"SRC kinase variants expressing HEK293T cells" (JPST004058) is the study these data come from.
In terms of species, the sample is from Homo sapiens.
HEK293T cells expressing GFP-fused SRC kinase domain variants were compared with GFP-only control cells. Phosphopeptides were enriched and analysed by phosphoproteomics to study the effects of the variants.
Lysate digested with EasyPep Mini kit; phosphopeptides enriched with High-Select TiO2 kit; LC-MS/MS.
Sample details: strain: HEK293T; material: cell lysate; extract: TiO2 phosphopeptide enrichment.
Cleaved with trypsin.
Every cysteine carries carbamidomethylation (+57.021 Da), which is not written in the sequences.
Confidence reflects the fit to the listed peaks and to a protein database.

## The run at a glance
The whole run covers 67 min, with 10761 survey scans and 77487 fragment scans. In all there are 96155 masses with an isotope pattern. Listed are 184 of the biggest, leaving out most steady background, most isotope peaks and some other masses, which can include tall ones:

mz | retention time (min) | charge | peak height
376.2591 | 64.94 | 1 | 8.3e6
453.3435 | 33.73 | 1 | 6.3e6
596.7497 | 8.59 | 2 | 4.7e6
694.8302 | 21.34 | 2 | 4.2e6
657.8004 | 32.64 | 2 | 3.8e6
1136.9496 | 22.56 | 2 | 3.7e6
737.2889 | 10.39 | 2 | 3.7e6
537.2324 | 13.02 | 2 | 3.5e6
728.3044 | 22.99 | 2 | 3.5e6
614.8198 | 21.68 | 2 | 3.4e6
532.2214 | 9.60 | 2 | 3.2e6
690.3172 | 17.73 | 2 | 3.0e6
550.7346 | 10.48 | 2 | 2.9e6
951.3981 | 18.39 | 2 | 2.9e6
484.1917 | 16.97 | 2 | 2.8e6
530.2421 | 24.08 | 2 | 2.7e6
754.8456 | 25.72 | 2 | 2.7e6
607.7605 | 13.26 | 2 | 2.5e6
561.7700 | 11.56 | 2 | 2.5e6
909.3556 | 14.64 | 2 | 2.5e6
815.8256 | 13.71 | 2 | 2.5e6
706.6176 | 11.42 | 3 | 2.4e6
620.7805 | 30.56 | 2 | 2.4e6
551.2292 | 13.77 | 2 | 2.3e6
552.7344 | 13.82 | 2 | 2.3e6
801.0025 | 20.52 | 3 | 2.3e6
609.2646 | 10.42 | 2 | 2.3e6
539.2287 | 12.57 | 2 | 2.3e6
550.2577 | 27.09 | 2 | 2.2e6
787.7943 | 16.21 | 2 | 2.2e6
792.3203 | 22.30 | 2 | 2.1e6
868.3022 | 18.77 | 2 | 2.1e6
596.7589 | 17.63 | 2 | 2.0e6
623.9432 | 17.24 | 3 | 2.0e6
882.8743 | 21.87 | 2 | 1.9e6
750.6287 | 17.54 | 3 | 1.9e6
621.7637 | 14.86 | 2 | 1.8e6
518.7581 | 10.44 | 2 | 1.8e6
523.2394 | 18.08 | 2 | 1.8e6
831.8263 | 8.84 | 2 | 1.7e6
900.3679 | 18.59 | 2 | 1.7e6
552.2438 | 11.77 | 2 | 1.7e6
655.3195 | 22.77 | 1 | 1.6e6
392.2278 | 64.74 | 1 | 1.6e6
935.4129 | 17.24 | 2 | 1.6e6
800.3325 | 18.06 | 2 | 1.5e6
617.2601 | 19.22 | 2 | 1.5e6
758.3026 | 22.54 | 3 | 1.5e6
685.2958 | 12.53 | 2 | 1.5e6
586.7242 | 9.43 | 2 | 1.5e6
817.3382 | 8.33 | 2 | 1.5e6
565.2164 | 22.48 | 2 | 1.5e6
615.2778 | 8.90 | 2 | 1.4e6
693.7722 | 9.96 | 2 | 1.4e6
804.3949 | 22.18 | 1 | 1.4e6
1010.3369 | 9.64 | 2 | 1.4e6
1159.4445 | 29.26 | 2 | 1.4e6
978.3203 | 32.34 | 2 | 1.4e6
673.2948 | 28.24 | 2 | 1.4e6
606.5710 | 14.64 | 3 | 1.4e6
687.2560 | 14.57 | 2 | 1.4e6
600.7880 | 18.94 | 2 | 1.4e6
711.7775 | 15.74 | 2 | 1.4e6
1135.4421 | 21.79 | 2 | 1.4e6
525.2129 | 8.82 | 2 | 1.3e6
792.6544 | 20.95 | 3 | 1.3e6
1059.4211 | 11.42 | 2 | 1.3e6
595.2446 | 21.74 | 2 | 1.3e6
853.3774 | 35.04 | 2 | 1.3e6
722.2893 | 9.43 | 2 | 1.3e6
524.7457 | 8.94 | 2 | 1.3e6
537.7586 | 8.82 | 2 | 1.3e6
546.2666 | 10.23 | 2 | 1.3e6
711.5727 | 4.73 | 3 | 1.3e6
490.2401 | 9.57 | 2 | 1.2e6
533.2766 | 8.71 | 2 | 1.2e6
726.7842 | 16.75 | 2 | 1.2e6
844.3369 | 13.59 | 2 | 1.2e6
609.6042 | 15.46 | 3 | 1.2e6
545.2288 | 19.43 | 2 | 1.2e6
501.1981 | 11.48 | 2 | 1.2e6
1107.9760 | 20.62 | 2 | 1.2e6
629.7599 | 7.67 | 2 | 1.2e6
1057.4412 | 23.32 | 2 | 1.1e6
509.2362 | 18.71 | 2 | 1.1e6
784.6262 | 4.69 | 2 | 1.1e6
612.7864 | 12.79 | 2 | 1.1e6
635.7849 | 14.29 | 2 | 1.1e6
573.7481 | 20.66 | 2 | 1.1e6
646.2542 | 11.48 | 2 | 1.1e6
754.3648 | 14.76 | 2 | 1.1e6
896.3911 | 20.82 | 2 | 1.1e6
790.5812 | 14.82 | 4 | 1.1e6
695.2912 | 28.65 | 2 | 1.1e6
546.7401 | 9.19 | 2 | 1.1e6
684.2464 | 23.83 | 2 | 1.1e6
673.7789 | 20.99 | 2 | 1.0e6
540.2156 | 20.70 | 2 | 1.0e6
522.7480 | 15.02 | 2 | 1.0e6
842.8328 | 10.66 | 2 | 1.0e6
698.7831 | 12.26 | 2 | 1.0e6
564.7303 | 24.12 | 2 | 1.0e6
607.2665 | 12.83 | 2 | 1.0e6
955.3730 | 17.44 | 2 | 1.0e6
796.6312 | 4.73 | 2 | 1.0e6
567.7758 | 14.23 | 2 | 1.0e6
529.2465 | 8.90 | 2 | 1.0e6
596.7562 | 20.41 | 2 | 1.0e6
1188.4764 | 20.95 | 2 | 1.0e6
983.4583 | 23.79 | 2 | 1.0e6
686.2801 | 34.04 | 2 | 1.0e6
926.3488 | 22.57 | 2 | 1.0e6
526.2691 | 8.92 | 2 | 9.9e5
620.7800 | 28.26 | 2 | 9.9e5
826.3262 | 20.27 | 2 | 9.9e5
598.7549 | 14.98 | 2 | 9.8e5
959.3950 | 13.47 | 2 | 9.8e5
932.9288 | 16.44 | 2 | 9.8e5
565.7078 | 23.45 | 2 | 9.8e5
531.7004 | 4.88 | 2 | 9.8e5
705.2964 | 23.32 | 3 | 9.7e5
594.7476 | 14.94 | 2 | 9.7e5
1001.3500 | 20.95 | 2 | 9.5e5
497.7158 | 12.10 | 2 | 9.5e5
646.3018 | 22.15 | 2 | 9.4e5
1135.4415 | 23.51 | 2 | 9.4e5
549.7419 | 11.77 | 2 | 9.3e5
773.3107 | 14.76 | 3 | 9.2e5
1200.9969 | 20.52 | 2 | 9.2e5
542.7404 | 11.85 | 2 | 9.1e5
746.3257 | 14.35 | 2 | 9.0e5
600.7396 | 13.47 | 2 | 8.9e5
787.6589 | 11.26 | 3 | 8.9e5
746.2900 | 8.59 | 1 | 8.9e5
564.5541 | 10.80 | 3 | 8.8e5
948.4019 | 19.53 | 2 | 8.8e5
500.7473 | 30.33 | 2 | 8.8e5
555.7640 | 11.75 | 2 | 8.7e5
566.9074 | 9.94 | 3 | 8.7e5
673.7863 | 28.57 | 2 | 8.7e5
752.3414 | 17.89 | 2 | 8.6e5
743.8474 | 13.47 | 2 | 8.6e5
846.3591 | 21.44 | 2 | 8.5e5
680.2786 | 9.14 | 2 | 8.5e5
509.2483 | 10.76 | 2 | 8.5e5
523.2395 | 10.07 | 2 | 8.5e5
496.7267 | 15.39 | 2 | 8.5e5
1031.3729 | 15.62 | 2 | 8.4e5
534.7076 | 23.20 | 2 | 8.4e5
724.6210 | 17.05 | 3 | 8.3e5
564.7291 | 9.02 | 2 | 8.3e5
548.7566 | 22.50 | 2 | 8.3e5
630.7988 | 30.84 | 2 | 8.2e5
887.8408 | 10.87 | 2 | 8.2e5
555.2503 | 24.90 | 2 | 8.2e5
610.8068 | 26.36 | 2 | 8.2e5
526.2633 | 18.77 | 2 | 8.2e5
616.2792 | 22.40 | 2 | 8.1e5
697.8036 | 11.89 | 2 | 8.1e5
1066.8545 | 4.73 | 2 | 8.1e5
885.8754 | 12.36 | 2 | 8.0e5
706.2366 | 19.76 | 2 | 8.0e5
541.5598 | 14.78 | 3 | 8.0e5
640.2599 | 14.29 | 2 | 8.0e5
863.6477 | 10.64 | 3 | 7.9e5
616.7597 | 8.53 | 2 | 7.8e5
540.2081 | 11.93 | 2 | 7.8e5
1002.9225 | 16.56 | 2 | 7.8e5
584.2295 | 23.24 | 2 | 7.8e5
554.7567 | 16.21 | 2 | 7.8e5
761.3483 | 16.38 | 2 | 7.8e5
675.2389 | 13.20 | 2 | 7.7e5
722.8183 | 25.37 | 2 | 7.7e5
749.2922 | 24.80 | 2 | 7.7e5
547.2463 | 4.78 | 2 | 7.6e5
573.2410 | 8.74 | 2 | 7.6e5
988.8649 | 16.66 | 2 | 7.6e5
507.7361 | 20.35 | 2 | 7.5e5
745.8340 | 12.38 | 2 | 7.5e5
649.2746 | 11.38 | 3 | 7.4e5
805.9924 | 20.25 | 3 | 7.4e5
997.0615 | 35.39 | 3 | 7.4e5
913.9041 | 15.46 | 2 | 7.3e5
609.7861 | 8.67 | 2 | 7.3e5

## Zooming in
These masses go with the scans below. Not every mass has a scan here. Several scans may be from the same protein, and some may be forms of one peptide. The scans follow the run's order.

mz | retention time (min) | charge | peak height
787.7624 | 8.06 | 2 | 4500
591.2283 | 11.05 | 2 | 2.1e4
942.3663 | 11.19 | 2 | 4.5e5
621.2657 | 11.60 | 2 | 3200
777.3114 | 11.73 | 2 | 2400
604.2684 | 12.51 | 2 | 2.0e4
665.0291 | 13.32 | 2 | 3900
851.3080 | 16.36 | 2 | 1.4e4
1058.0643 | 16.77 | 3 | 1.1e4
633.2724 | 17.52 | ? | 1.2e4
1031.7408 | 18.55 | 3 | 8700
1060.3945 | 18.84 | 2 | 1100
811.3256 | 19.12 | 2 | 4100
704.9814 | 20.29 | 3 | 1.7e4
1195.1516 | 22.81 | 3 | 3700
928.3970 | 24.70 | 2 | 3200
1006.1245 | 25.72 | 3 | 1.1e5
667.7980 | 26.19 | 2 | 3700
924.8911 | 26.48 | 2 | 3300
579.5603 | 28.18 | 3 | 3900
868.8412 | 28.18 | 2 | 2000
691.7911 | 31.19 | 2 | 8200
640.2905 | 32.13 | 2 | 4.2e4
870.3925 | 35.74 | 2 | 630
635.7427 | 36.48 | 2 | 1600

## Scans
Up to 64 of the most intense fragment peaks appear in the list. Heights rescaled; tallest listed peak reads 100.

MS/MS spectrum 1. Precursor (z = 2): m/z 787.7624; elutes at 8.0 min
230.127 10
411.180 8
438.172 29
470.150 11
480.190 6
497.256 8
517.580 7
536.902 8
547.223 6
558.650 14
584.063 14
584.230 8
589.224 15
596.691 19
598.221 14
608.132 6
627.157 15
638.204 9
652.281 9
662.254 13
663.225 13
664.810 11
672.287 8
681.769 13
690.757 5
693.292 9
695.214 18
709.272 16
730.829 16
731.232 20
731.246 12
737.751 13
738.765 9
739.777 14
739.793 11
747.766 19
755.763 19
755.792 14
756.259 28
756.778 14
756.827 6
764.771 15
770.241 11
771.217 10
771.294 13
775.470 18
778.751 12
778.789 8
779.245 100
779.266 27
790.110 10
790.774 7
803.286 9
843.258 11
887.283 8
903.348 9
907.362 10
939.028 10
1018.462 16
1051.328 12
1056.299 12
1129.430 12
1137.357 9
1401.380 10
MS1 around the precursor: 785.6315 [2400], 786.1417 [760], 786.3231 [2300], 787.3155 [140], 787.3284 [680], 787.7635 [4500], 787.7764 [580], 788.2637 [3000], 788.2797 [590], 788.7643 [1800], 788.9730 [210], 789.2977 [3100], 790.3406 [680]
Proposed peptides:
* NADHS(+79.97)M(+15.99)NY(+79.97)QYR - tentative, 40%
* NADHS(+79.97)M(+15.99)NYQY(+79.97)R - doubtful, 35%
* NADHSM(+15.99)NY(+79.97)QY(+79.97)R - doubtful, 15%
Positional isomers that this scan does not fully resolve.
From: Interleukin enhancer-binding factor 3 (ILF3, Q12906)
Peak labels (top candidate):
438.172 → b4
663.225 → y9-CH4SO++
695.214 → y9++
709.272 → y4
738.765 → parent-H3PO4++
755.763 → parent-CH4SO++
756.259 → parent-CH4SO++ iso1
778.751 → parent-H2O++
779.245 → parent-NH3++
1137.357 → y7

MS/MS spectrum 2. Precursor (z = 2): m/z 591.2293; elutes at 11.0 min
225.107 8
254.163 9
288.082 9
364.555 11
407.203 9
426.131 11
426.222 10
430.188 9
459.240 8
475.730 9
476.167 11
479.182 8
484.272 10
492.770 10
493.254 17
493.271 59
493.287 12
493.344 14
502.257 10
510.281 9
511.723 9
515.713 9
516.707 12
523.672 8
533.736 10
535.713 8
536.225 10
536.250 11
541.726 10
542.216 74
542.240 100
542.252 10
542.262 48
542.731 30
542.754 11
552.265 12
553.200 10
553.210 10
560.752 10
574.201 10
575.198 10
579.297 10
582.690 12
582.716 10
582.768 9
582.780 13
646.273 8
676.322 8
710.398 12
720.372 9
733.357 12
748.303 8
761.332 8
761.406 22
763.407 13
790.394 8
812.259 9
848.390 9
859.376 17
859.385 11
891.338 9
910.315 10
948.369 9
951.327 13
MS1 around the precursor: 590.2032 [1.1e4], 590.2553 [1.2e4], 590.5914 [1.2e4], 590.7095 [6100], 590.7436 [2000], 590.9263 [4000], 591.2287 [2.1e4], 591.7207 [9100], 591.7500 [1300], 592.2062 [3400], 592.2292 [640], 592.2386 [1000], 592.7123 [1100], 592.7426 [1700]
Proposed peptides:
* SHS(+79.97)LS(+79.97)PTHR - tentative, 50%
* S(+79.97)HS(+79.97)LSPTHR - doubtful, 30%
* S(+79.97)HSLS(+79.97)PTHR - doubtful, 10%
Positional isomers that this scan does not fully resolve.
From: Centrosomal protein of 112 kDa (CEP112, Q8N8E3)
Peak labels (top candidate):
407.203 → b4-H3PO4
430.188 → y7-H3PO4++
479.182 → y7++
493.254 → y4-NH3
510.281 → y4
542.240 → parent-H3PO4++
574.201 → b5-H3PO4
579.297 → y5-H3PO4
582.716 → parent-NH3++
859.385 → y7-H3PO4

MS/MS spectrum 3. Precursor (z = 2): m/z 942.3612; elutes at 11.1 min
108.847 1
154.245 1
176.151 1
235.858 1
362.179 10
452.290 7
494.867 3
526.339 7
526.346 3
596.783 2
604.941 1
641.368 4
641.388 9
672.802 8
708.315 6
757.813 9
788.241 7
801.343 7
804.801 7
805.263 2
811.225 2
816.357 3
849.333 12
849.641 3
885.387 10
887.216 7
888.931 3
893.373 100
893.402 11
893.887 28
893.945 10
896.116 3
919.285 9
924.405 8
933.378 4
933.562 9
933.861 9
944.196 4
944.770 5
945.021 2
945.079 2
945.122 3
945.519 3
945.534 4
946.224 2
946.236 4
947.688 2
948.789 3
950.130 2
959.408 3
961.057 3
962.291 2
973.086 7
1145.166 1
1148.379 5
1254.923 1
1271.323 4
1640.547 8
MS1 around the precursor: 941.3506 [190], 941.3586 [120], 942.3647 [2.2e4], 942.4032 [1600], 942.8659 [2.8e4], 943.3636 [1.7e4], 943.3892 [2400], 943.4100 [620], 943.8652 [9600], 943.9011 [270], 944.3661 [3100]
Proposed peptides:
* GEEGS(+79.97)DDDETENGPKPK - leaning, 70%
* GEEGSDDDET(+79.97)ENGPKPK - doubtful, 20%
Positional isomers that this scan does not fully resolve.
From: RNA polymerase-associated protein CTR9 homolog (CTR9, Q6PD62)
Peak labels (top candidate):
452.290 → y4-NH3
526.339 → y5
672.802 → y12++
849.333 → y15++
893.373 → parent-H3PO4++
933.861 → parent-NH3++
1640.547 → b15

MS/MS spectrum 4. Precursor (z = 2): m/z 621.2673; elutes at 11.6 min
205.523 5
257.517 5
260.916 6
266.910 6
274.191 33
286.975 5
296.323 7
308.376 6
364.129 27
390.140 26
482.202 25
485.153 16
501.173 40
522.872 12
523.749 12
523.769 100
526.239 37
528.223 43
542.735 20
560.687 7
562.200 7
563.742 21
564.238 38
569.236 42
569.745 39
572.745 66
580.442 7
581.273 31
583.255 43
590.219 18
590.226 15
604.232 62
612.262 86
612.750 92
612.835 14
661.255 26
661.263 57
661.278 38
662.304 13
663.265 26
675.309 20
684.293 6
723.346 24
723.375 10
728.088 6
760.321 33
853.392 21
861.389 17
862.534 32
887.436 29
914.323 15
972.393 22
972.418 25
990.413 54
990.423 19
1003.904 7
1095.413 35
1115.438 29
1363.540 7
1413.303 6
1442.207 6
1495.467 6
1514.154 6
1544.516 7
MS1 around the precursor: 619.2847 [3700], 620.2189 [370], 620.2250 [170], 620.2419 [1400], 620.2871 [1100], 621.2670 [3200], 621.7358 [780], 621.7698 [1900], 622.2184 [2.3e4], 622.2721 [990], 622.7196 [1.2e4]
Proposed peptides:
* NHETVAAEY(+79.97)K - confident, 99%
From: Girdin (CCDC88A, Q3V6T2)
Peak labels:
364.129 → b3-NH3
390.140 → y2
482.202 → b4
501.173 → y3-H2O
564.238 → y9++
581.273 → b5
590.219 → y4
612.262 → parent-H2O++
612.750 → parent-NH3++
661.255 → y5
723.346 → b7
760.321 → y6
861.389 → y7
972.418 → y8-H2O
990.423 → y8
1095.413 → b9

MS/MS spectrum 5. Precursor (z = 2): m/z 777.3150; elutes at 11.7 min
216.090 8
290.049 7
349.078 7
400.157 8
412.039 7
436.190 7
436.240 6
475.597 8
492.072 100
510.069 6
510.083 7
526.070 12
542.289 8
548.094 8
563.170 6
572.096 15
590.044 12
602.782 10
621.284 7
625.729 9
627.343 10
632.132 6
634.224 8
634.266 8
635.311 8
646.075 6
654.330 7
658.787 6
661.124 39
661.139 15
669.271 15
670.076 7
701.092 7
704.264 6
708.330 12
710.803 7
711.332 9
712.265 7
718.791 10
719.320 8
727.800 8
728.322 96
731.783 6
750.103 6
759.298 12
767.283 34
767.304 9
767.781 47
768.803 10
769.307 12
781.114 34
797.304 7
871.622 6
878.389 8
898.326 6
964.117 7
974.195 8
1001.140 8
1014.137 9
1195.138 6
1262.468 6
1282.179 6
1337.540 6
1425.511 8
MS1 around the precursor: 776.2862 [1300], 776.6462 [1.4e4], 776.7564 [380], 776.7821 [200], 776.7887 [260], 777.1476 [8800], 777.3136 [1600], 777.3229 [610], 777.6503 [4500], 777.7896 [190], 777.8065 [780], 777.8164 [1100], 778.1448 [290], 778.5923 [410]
Proposed peptides:
* SEFTSRDS(+79.97)QSSDK - tentative, 50%
* SEFTS(+79.97)RDSQSSDK - doubtful, 15%
* SEFTSRDSQS(+79.97)SDK - doubtful, 10%
* SEFTSRDSQSS(+79.97)DK - doubtful, 10%
Positional isomers that this scan does not fully resolve.
From: Vacuolar protein sorting-associated protein 11 homolog (VPS11, Q9H270)
Peak labels (top candidate):
669.271 → y11++
704.264 → b12++
708.330 → b6
728.322 → parent-H3PO4++
768.803 → parent-NH3++
769.307 → parent-NH3++ iso1
1337.540 → y11

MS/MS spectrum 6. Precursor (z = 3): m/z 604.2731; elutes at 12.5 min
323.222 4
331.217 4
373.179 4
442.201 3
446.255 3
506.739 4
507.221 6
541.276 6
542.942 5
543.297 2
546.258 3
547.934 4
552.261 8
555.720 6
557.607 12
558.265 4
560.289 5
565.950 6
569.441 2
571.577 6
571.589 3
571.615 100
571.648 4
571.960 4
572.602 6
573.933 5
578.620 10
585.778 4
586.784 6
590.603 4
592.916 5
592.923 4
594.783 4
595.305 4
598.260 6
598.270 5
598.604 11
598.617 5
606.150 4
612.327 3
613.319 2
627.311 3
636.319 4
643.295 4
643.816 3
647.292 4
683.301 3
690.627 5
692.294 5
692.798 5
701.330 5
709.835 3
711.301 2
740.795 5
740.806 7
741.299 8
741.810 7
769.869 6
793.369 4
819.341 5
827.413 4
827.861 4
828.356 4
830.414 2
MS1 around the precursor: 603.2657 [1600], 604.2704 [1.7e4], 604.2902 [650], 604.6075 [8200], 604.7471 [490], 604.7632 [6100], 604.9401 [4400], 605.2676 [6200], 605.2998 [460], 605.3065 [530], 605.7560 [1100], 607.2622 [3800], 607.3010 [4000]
Proposed peptides: no peptide assigned

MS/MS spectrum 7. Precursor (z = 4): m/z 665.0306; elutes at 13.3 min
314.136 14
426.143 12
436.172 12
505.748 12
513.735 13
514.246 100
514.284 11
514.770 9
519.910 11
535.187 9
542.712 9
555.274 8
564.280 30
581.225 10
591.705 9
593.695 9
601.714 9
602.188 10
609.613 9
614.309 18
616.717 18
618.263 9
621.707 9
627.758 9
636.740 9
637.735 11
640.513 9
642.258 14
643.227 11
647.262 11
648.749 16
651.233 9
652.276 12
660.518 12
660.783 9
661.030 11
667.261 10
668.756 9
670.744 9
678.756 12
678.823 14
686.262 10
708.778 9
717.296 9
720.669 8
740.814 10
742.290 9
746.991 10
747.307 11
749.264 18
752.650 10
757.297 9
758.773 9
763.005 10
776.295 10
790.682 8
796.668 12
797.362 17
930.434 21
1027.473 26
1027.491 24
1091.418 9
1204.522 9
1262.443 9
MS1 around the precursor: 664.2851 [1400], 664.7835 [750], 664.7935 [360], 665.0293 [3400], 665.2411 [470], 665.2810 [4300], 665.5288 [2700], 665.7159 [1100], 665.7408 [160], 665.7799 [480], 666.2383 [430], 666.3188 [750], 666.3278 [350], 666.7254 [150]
Proposed peptides:
* GNTES(+79.97)KTDGDDTETVPSEQSHASGK - tentative, 50%
* GNTESKT(+79.97)DGDDTETVPSEQSHASGK - doubtful, 25%
* GNT(+79.97)ESKTDGDDTETVPSEQSHASGK - doubtful, 15%
Positional isomers that this scan does not fully resolve.
From: Ribosome quality control complex subunit TCF25 (TCF25, Q9BQ70)
Peak labels (top candidate):
314.136 → internal PSE
514.246 → y10++
555.274 → y11-NH3++
591.705 → b11-H2O++
614.309 → y12++
651.233 → b12++
660.518 → parent-H2O++++
678.823 → y13++
717.296 → b14-H3PO4++
752.650 → y21+++
930.434 → y9
1027.473 → y10

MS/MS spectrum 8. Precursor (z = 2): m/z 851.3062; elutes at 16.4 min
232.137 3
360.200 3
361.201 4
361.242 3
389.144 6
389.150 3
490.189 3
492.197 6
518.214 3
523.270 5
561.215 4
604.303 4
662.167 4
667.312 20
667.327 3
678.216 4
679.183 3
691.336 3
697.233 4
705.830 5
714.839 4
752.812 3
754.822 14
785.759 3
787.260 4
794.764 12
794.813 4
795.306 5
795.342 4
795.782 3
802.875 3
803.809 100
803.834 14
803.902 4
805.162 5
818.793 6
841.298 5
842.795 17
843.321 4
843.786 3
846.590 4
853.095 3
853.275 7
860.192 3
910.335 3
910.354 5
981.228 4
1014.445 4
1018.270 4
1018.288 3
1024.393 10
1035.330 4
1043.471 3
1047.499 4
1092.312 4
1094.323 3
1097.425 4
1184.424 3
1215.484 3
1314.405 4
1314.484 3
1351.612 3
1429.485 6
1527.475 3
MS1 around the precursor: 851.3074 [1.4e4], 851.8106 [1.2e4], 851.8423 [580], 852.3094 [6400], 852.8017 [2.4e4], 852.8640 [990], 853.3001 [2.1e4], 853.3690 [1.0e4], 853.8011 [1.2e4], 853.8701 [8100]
Proposed peptides:
* ICDECNY(+79.97)GSYQGR - confident, 99%
From: PHD finger-like domain-containing protein 5A (PHF5A, Q7RTV0)
Peak labels:
232.137 → y2
360.200 → y3
389.150 → b3
523.270 → y4
667.312 → y6
678.216 → b5
785.759 → y12-H2O++
794.764 → y12++
842.795 → parent-NH3++
910.354 → y7
1018.270 → b7-NH3
1024.393 → y8
1092.312 → b8
1184.424 → y9
1527.475 → b12

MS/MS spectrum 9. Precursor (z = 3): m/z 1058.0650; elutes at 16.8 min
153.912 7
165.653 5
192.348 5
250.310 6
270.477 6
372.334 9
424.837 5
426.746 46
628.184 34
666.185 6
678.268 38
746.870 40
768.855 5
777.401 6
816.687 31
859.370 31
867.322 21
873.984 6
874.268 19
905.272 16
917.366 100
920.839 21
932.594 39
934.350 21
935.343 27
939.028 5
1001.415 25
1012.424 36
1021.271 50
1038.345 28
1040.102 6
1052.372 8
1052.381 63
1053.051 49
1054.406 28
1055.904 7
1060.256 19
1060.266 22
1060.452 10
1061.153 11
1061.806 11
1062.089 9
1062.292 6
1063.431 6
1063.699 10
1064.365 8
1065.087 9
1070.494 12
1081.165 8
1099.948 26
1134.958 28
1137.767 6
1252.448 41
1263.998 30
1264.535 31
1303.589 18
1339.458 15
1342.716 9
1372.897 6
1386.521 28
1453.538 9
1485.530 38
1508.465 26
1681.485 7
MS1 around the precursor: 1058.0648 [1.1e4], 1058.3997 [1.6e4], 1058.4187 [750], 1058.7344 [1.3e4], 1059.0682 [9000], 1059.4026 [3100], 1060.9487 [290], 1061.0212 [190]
Proposed peptides:
* SGGNSY(+79.97)GSGGASYNPGSHGGY(+79.97)GGGSGGGSSYQGK - doubtful, 35%
* SGGNSY(+79.97)GSGGASYNPGSHGGYGGGSGGGSSY(+79.97)QGK - doubtful, 15%
Positional isomers that this scan does not fully resolve.
From: Interleukin enhancer-binding factor 3 (ILF3, Q12906), if the peptide is right
Peak labels (top candidate):
628.184 → b6-H2O
917.366 → y20++
1052.381 → parent-NH3+++
1055.904 → y22++
1134.958 → y24++
1252.448 → b28++
1263.998 → y28++
1339.458 → b14

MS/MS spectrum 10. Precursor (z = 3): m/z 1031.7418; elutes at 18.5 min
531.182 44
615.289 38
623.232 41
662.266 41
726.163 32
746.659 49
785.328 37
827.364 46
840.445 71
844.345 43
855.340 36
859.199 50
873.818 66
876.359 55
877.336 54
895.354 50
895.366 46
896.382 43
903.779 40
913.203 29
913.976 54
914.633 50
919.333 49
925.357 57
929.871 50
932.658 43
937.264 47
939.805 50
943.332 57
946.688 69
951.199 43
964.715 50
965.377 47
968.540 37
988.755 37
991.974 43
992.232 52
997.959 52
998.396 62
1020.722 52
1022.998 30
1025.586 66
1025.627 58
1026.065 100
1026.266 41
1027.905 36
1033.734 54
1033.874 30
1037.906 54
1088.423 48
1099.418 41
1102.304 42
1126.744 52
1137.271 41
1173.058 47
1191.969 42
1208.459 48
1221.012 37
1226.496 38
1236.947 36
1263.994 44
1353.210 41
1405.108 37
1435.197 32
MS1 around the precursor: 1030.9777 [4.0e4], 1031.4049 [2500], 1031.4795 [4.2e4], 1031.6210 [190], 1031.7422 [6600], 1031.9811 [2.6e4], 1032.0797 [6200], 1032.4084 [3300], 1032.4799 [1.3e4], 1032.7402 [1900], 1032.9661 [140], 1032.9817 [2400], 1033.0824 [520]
Proposed peptides:
* SGGNSYGSGGASY(+79.97)NPGSHGGYGGGSGGGSSYQGK via the M+1 peak - doubtful, 15%
* SGGNSYGSGGASYNPGSHGGY(+79.97)GGGSGGGSSYQGK via the M+1 peak - doubtful, 10%
* SGGNSYGSGGASYNPGSHGGYGGGSGGGSSY(+79.97)QGK via the M+1 peak - doubtful, 10%
Positional isomers that this scan does not fully resolve.
From: Interleukin enhancer-binding factor 3 (ILF3, Q12906), if the peptide is right
Peak labels (top candidate):
623.232 → b7
877.336 → b11-H2O
895.354 → b11
965.377 → b12-NH3
1099.418 → y23++
1191.969 → y26++
1226.496 → y27-H2O++
1263.994 → y28++

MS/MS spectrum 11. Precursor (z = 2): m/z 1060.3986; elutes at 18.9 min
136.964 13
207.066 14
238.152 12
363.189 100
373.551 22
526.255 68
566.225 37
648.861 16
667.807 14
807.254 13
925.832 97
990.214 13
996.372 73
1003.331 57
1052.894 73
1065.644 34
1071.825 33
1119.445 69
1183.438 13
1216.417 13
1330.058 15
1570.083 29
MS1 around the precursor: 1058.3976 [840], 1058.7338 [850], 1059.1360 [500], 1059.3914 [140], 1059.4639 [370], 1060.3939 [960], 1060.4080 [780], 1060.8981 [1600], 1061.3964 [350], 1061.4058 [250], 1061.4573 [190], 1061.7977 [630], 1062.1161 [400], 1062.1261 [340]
Proposed peptides:
* SNSYNS(+79.97)PGGGGGSDYNYESK - tentative, 45%
From: Interleukin enhancer-binding factor 3 (ILF3, Q12906), if the peptide is right
Peak labels:
363.189 → y3
526.255 → y4
566.225 → b5
1119.445 → y10

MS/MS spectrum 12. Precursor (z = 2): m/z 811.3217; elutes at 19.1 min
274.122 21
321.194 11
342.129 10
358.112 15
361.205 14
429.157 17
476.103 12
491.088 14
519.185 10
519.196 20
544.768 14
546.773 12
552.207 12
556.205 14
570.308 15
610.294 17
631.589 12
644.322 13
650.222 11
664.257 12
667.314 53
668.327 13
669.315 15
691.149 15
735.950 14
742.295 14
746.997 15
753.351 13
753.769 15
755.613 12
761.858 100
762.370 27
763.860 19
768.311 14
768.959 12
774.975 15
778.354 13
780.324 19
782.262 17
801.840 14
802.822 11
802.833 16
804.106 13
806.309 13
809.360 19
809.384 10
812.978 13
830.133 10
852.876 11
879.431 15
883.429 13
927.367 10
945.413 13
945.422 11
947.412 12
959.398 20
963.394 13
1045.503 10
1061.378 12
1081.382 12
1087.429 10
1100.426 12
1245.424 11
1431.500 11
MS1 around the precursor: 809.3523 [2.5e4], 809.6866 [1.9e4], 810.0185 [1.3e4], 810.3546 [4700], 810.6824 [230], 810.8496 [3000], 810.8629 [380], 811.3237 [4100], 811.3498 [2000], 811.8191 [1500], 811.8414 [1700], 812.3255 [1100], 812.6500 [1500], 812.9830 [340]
Proposed peptides:
* ICDECNYGSYQGR - fairly confident, 90%
From: PHD finger-like domain-containing protein 5A (PHF5A, Q7RTV0)
Peak labels:
274.122 → b2
610.294 → y5
667.314 → y6
802.822 → parent-NH3++
1081.382 → b9-H2O
1087.429 → y9-NH3
1245.424 → b10-NH3

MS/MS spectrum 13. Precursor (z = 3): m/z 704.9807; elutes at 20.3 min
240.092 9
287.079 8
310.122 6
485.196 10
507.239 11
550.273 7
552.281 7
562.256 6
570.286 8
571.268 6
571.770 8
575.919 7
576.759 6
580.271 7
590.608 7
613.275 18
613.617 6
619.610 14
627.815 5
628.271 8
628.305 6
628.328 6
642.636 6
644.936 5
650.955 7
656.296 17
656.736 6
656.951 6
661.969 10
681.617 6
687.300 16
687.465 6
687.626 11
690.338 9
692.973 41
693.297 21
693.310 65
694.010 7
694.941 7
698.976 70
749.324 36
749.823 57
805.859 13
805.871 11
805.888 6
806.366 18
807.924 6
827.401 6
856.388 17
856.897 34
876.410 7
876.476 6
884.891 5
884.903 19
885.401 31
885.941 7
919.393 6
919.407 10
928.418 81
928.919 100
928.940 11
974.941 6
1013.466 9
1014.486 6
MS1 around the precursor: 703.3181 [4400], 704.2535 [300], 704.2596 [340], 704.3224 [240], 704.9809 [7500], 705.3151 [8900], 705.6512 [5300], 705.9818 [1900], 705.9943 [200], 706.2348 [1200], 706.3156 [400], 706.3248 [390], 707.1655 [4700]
Proposed peptides:
* EQSGTIY(+79.97)LQHADEEREK - confident, 99%
From: Nuclear pore glycoprotein p62 (NUP62, P37198)
Peak labels:
485.196 → b5-H2O
507.239 → y8++
562.256 → y9-H2O++
571.268 → y9++
571.770 → y9++ iso1
627.815 → y10++
661.969 → y16+++
690.338 → y5
698.976 → parent-H2O+++
749.324 → y11++
749.823 → y11++ iso1
805.859 → y12++
806.366 → y12++ iso1
856.388 → y13++
856.897 → y13++ iso1
876.410 → y7
884.903 → y14++
885.401 → y14++ iso1
919.393 → b15++
919.407 → y15-H2O++
928.418 → y15++
928.919 → y15++ iso1
1013.466 → y8

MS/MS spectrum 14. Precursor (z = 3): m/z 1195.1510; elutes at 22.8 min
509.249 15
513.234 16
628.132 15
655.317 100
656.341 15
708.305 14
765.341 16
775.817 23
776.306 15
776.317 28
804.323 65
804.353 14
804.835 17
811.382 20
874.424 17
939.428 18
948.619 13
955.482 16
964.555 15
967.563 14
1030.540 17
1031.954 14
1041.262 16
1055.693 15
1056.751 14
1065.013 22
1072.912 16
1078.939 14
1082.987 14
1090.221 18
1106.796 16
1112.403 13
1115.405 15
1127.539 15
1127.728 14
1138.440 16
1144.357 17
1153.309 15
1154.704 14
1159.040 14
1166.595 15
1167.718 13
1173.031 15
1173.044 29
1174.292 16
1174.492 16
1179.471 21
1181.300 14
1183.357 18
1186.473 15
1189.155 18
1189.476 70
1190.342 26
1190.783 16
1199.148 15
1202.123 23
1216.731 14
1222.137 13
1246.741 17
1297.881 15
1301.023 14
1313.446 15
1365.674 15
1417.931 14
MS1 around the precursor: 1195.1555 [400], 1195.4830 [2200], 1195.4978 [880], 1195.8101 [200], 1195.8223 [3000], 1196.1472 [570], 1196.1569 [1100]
Proposed peptides:
* QGGYSQSNYNSPGSGQNYSGPPSSY(+79.97)QSSQGGYGR - tentative, 40%
* QGGYSQSNYNSPGSGQNYSGPPSS(+79.97)YQSSQGGYGR - doubtful, 5%
* QGGYSQSNYNSPGSGQNY(+79.97)SGPPSSYQSSQGGYGR - doubtful, 5%
Positional isomers that this scan does not fully resolve.
From: Interleukin enhancer-binding factor 3 (ILF3, Q12906), if the peptide is right
Peak labels (top candidate):
509.249 → y5
708.305 → b7
775.817 → y14++
776.317 → y14++ iso1
804.323 → y15++
811.382 → y8
939.428 → y9
1078.939 → y20++
1186.473 → b11
1189.155 → parent-H2O+++
1189.476 → parent-NH3+++

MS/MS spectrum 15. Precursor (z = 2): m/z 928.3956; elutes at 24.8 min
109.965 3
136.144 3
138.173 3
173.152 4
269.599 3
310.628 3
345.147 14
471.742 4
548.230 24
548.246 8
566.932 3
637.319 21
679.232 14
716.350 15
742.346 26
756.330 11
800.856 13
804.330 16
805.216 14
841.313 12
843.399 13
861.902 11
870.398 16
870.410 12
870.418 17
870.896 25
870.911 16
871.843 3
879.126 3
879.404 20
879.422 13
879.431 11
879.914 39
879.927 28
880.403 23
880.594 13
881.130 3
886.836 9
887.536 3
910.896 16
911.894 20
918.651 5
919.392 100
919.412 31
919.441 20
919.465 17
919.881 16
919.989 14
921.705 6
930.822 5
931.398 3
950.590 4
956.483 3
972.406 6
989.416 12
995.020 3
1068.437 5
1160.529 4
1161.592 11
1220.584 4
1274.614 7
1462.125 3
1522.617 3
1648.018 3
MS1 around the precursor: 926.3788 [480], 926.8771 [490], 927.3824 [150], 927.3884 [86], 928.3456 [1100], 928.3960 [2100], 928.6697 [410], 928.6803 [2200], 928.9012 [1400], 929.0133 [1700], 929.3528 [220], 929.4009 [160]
Proposed peptides:
* EQS(+79.97)GTIYLQHADEER - leaning, 75%
* EQSGT(+79.97)IYLQHADEER - doubtful, 10%
* EQSGTIY(+79.97)LQHADEER - doubtful, 5%
Positional isomers that this scan does not fully resolve.
From: Nuclear pore glycoprotein p62 (NUP62, P37198)
Peak labels (top candidate):
548.230 → y4
637.319 → y10++
679.232 → b6-NH3
716.350 → y12++
756.330 → y6
841.313 → b7-H2O
879.404 → parent-H3PO4++
919.392 → parent-H2O++
919.881 → parent-NH3++
972.406 → b8
1160.529 → y9

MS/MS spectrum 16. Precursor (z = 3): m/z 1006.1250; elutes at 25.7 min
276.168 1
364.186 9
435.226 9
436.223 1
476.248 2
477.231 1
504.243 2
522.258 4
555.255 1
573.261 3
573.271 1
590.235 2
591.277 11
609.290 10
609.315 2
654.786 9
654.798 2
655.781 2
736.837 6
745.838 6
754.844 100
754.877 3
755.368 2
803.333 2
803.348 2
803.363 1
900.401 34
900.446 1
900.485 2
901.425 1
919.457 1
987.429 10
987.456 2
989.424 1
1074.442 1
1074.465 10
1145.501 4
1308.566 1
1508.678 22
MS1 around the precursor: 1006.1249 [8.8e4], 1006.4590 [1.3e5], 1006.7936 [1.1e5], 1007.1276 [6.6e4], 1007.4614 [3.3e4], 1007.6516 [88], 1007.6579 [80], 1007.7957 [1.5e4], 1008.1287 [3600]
Proposed peptides: not identified

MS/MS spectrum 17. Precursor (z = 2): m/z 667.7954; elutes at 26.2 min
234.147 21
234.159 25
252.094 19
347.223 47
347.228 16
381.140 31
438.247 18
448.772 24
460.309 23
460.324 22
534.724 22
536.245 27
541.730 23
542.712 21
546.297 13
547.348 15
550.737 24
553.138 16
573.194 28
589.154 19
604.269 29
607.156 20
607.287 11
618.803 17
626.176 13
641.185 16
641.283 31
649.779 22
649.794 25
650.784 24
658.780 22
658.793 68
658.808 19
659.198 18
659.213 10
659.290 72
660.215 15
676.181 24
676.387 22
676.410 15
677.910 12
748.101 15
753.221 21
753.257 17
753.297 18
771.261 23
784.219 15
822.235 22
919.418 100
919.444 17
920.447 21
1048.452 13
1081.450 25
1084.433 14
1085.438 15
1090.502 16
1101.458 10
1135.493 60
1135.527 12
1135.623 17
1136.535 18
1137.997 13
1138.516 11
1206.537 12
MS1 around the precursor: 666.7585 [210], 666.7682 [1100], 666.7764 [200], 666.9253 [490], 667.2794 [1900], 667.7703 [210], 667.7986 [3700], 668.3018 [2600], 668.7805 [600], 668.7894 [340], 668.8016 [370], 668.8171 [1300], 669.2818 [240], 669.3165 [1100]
Proposed peptides:
* QASEY(+79.97)ESLISK - confident, 99%
From: Girdin (CCDC88A, Q3V6T2)
Peak labels:
234.147 → y2
347.228 → y3
460.309 → y4
547.348 → y5
573.194 → internal Y(+79.97)ESL
589.154 → internal SEY(+79.97)E
618.803 → parent-H3PO4++
641.185 → b5-H2O
658.793 → parent-H2O++
659.213 → b5
659.290 → parent-NH3++
676.387 → y6
919.418 → y7
1048.452 → y8
1084.433 → b9-NH3
1085.438 → b9-NH3 iso1
1101.458 → b9
1135.493 → y9
1206.537 → y10

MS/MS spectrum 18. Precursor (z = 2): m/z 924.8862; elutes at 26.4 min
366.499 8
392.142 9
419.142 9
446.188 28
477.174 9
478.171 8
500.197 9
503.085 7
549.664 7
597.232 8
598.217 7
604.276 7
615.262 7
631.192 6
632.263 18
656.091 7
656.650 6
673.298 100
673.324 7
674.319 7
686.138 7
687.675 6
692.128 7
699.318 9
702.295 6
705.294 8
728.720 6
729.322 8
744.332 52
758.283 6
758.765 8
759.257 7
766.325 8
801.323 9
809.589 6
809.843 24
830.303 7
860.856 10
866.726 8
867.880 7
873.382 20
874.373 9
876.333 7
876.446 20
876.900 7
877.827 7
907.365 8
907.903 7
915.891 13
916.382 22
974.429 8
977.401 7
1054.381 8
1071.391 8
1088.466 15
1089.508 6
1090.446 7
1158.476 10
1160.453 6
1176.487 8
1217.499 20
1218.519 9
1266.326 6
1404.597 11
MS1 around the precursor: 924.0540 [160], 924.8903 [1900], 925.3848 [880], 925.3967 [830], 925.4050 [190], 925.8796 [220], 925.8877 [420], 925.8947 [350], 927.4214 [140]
Proposed peptides:
* TESQWENTEAPVSY(+79.97)K - fairly confident, 95%
* TESQWENTEAPVS(+79.97)YK - doubtful, 5%
Positional isomers that this scan does not fully resolve.
From: Zinc finger protein with KRAB and SCAN domains 4 (ZKSCAN4, Q969J2)
Peak labels (top candidate):
446.188 → b4
477.174 → y3
604.276 → a5
632.263 → b5
673.298 → y5
702.295 → y11++
744.332 → y6
766.325 → y12++
801.323 → y13-NH3++
809.843 → y13++
873.382 → y7
874.373 → y14++
915.891 → parent-H2O++
916.382 → parent-NH3++
974.429 → y8
1088.466 → y9
1158.476 → b10-H2O
1176.487 → b10
1217.499 → y10

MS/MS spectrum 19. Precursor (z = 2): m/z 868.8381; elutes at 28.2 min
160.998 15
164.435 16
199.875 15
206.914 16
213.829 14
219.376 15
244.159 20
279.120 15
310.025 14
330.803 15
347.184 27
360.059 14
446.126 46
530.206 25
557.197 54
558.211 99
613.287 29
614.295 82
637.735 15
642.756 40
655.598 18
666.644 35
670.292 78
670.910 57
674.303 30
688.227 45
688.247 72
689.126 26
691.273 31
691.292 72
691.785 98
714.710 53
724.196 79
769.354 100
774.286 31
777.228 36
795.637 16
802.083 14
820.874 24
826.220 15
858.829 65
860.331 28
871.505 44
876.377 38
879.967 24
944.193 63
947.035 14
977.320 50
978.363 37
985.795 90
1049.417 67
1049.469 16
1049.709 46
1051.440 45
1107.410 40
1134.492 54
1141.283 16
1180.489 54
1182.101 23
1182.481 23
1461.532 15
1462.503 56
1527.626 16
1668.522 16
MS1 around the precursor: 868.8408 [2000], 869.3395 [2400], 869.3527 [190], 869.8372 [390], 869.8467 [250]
Proposed peptides:
* LY(+79.97)EAMCEFHEAEK - fairly confident, 90%
From: RNA polymerase-associated protein CTR9 homolog (CTR9, Q6PD62)
Peak labels:
557.197 → b4
613.287 → y5
688.247 → b5
860.331 → parent-NH3++
977.320 → b7
1049.417 → y8
1180.489 → y9
1461.532 → b11

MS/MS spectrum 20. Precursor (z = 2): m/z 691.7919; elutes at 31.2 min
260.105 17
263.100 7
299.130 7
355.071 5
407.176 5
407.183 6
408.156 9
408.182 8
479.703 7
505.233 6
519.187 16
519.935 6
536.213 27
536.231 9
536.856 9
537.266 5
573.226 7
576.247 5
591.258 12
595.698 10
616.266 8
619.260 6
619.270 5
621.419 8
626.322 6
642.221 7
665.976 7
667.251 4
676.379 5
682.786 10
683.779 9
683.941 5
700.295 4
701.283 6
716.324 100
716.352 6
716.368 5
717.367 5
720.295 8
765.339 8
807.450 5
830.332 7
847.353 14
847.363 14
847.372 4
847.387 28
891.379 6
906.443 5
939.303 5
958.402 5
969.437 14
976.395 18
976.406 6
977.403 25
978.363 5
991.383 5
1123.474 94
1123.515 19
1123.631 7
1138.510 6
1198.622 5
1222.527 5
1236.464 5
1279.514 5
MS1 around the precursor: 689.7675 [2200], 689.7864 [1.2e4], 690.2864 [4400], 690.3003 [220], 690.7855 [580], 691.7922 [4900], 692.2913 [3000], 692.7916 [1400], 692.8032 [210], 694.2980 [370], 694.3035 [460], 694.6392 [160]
Proposed peptides:
* CVFEMPNENDK - confident, 99%
From: Vesicle-associated membrane protein-associated protein A (VAPA, Q9P0L0)
Peak labels:
260.105 → b2
407.176 → b3
408.156 → internal FEM
479.703 → y8-H2O++
505.233 → y4
536.213 → b4
619.270 → y5
667.251 → b5
682.786 → parent-H2O++
716.324 → y6
830.332 → y7-NH3
847.363 → y7
958.402 → y8-H2O
976.406 → y8
1123.474 → y9
1222.527 → y10
1236.464 → b10

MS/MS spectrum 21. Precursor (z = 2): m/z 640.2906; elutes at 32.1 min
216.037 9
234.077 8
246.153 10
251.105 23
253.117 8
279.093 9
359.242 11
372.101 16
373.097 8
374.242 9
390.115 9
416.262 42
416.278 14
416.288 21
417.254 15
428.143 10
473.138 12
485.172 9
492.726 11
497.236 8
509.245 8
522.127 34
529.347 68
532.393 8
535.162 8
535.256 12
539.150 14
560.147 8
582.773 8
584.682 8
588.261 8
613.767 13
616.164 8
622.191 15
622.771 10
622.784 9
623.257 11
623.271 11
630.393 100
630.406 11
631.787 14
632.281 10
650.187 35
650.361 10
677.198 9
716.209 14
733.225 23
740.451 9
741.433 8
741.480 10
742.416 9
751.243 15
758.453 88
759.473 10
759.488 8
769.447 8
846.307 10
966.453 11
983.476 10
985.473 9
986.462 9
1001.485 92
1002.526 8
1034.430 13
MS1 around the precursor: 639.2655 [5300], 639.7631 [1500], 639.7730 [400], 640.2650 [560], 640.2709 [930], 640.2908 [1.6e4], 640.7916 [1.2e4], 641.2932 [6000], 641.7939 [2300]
Proposed peptides:
* DYY(+79.97)QTLGLAR - confident, 99%
From: DnaJ homolog subfamily B member 1 (DNAJB1, P25685)
Peak labels:
246.153 → y2
251.105 → a2
279.093 → b2
359.242 → y3
416.262 → y4
492.726 → y8-NH3++
522.127 → b3
529.347 → y5
535.162 → internal YY(+79.97)Q
582.773 → y9++
622.191 → a4
630.393 → y6
650.187 → b4
733.225 → b5-H2O
740.451 → y7-H2O
741.433 → y7-NH3
751.243 → b5
758.453 → y7
846.307 → b6-H2O
983.476 → y8-H2O
1001.485 → y8
1034.430 → b8

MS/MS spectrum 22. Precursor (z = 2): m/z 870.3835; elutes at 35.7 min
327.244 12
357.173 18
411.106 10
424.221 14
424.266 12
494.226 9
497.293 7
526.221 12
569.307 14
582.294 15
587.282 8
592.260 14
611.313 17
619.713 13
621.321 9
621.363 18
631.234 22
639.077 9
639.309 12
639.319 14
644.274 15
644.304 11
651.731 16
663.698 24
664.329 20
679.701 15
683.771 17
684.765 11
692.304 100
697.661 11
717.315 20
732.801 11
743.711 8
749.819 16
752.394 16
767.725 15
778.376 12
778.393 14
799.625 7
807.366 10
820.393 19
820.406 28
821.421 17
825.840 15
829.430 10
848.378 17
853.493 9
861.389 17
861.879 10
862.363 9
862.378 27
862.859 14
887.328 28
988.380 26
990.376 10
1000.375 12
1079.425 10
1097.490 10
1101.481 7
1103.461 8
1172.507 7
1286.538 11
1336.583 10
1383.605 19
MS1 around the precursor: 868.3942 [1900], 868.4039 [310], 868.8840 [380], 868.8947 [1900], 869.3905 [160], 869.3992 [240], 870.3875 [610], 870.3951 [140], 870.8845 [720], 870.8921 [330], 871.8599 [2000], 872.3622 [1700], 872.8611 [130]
Proposed peptides:
* AGIDPNAITY(+79.97)GYYNK - fairly confident, 90%
From: C-myc promoter-binding protein (DENND4A, Q7Z401)
Peak labels:
357.173 → b4
424.221 → y3
587.282 → y4
611.313 → a7
639.309 → b7
644.304 → y5
692.304 → y11++
749.819 → y12++
752.394 → b8
861.389 → parent-H2O++
861.879 → parent-NH3++
887.328 → y6
988.380 → y7
1079.425 → b10-NH3
1101.481 → y8
1172.507 → y9
1286.538 → y10
1383.605 → y11

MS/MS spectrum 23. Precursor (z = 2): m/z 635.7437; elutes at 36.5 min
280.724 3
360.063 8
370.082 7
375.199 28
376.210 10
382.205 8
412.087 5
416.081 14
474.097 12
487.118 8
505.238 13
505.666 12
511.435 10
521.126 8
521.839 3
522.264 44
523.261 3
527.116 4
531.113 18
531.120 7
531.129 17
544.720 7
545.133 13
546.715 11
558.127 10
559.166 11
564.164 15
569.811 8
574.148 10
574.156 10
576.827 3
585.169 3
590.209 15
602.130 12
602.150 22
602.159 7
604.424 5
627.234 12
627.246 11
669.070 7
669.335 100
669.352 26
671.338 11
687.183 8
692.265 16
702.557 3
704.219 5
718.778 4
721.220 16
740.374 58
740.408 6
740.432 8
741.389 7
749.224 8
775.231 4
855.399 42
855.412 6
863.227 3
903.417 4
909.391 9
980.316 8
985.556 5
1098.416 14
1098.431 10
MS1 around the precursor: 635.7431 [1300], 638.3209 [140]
Proposed peptides:
* GDY(+79.97)DAFFEAR - confident, 99%
From: Adapter SH3BGRL (SH3BGRL, O75368)
Peak labels:
375.199 → y3
416.081 → b3
505.238 → y4-NH3
522.264 → y4
531.113 → b4
574.156 → a5
602.150 → b5
627.234 → parent-NH3++
669.335 → y5
721.220 → a6
740.374 → y6
749.224 → b6
855.399 → y7
1098.431 → y8

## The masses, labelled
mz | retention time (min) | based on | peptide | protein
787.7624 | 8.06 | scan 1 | NADHS(+79.97)M(+15.99)NY(+79.97)QYR (site uncertain) | ILF3
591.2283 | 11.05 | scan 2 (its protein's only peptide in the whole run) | SHS(+79.97)LS(+79.97)PTHR (site uncertain) | CEP112 (rests on one peptide)
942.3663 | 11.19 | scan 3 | GEEGS(+79.97)DDDETENGPKPK (site uncertain) | CTR9
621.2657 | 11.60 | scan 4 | NHETVAAEY(+79.97)K | CCDC88A
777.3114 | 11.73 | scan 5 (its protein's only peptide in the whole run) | SEFTSRDS(+79.97)QSSDK (site uncertain) | VPS11 (rests on one peptide)
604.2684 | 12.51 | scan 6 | unknown | -
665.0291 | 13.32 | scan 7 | GNTES(+79.97)KTDGDDTETVPSEQSHASGK (site uncertain) | TCF25
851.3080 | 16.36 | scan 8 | ICDECNY(+79.97)GSYQGR | PHF5A
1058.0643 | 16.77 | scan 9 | SGGNSY(+79.97)GSGGASYNPGSHGGY(+79.97)GGGSGGGSSYQGK (only a guess) | ILF3, if the peptide is right
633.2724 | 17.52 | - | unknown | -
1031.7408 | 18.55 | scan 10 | SGGNSYGSGGASY(+79.97)NPGSHGGYGGGSGGGSSYQGK via the M+1 peak (only a guess) | ILF3, if the peptide is right
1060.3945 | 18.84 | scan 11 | SNSYNS(+79.97)PGGGGGSDYNYESK (only a guess) | ILF3, if the peptide is right
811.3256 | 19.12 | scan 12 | ICDECNYGSYQGR | PHF5A
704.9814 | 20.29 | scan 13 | EQSGTIY(+79.97)LQHADEEREK | NUP62
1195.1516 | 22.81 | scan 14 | QGGYSQSNYNSPGSGQNYSGPPSSY(+79.97)QSSQGGYGR (only a guess) | ILF3, if the peptide is right
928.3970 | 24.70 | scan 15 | EQS(+79.97)GTIYLQHADEER (site uncertain) | NUP62
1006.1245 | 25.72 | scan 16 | unknown | -
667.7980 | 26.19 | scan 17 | QASEY(+79.97)ESLISK | CCDC88A
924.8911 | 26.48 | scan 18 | TESQWENTEAPVSY(+79.97)K (site uncertain) | ZKSCAN4
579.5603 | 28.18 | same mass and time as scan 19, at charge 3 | LY(+79.97)EAMCEFHEAEK | CTR9
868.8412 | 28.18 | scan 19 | LY(+79.97)EAMCEFHEAEK | CTR9
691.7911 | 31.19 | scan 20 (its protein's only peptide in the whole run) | CVFEMPNENDK | VAPA (rests on one peptide)
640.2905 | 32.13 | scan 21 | DYY(+79.97)QTLGLAR | DNAJB1
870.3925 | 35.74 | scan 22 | AGIDPNAITY(+79.97)GYYNK | DENND4A
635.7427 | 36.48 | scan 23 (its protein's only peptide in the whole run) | GDY(+79.97)DAFFEAR | SH3BGRL (rests on one peptide)

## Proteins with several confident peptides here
- Scans 3 and 19: 2 peptides of RNA polymerase-associated protein CTR9 homolog (CTR9, Q6PD62). These scans cover residues 506-518 and 966-982 of its 1173 residues.
- Scans 4 and 17: 2 peptides of Girdin (CCDC88A, Q3V6T2). These scans cover residues 1170-1180 and 1232-1241 of its 1871 residues.
- Scans 13 and 15: 2 peptides of Nuclear pore glycoprotein p62 (NUP62, P37198). These scans cover residues 416-432 of its 522 residues.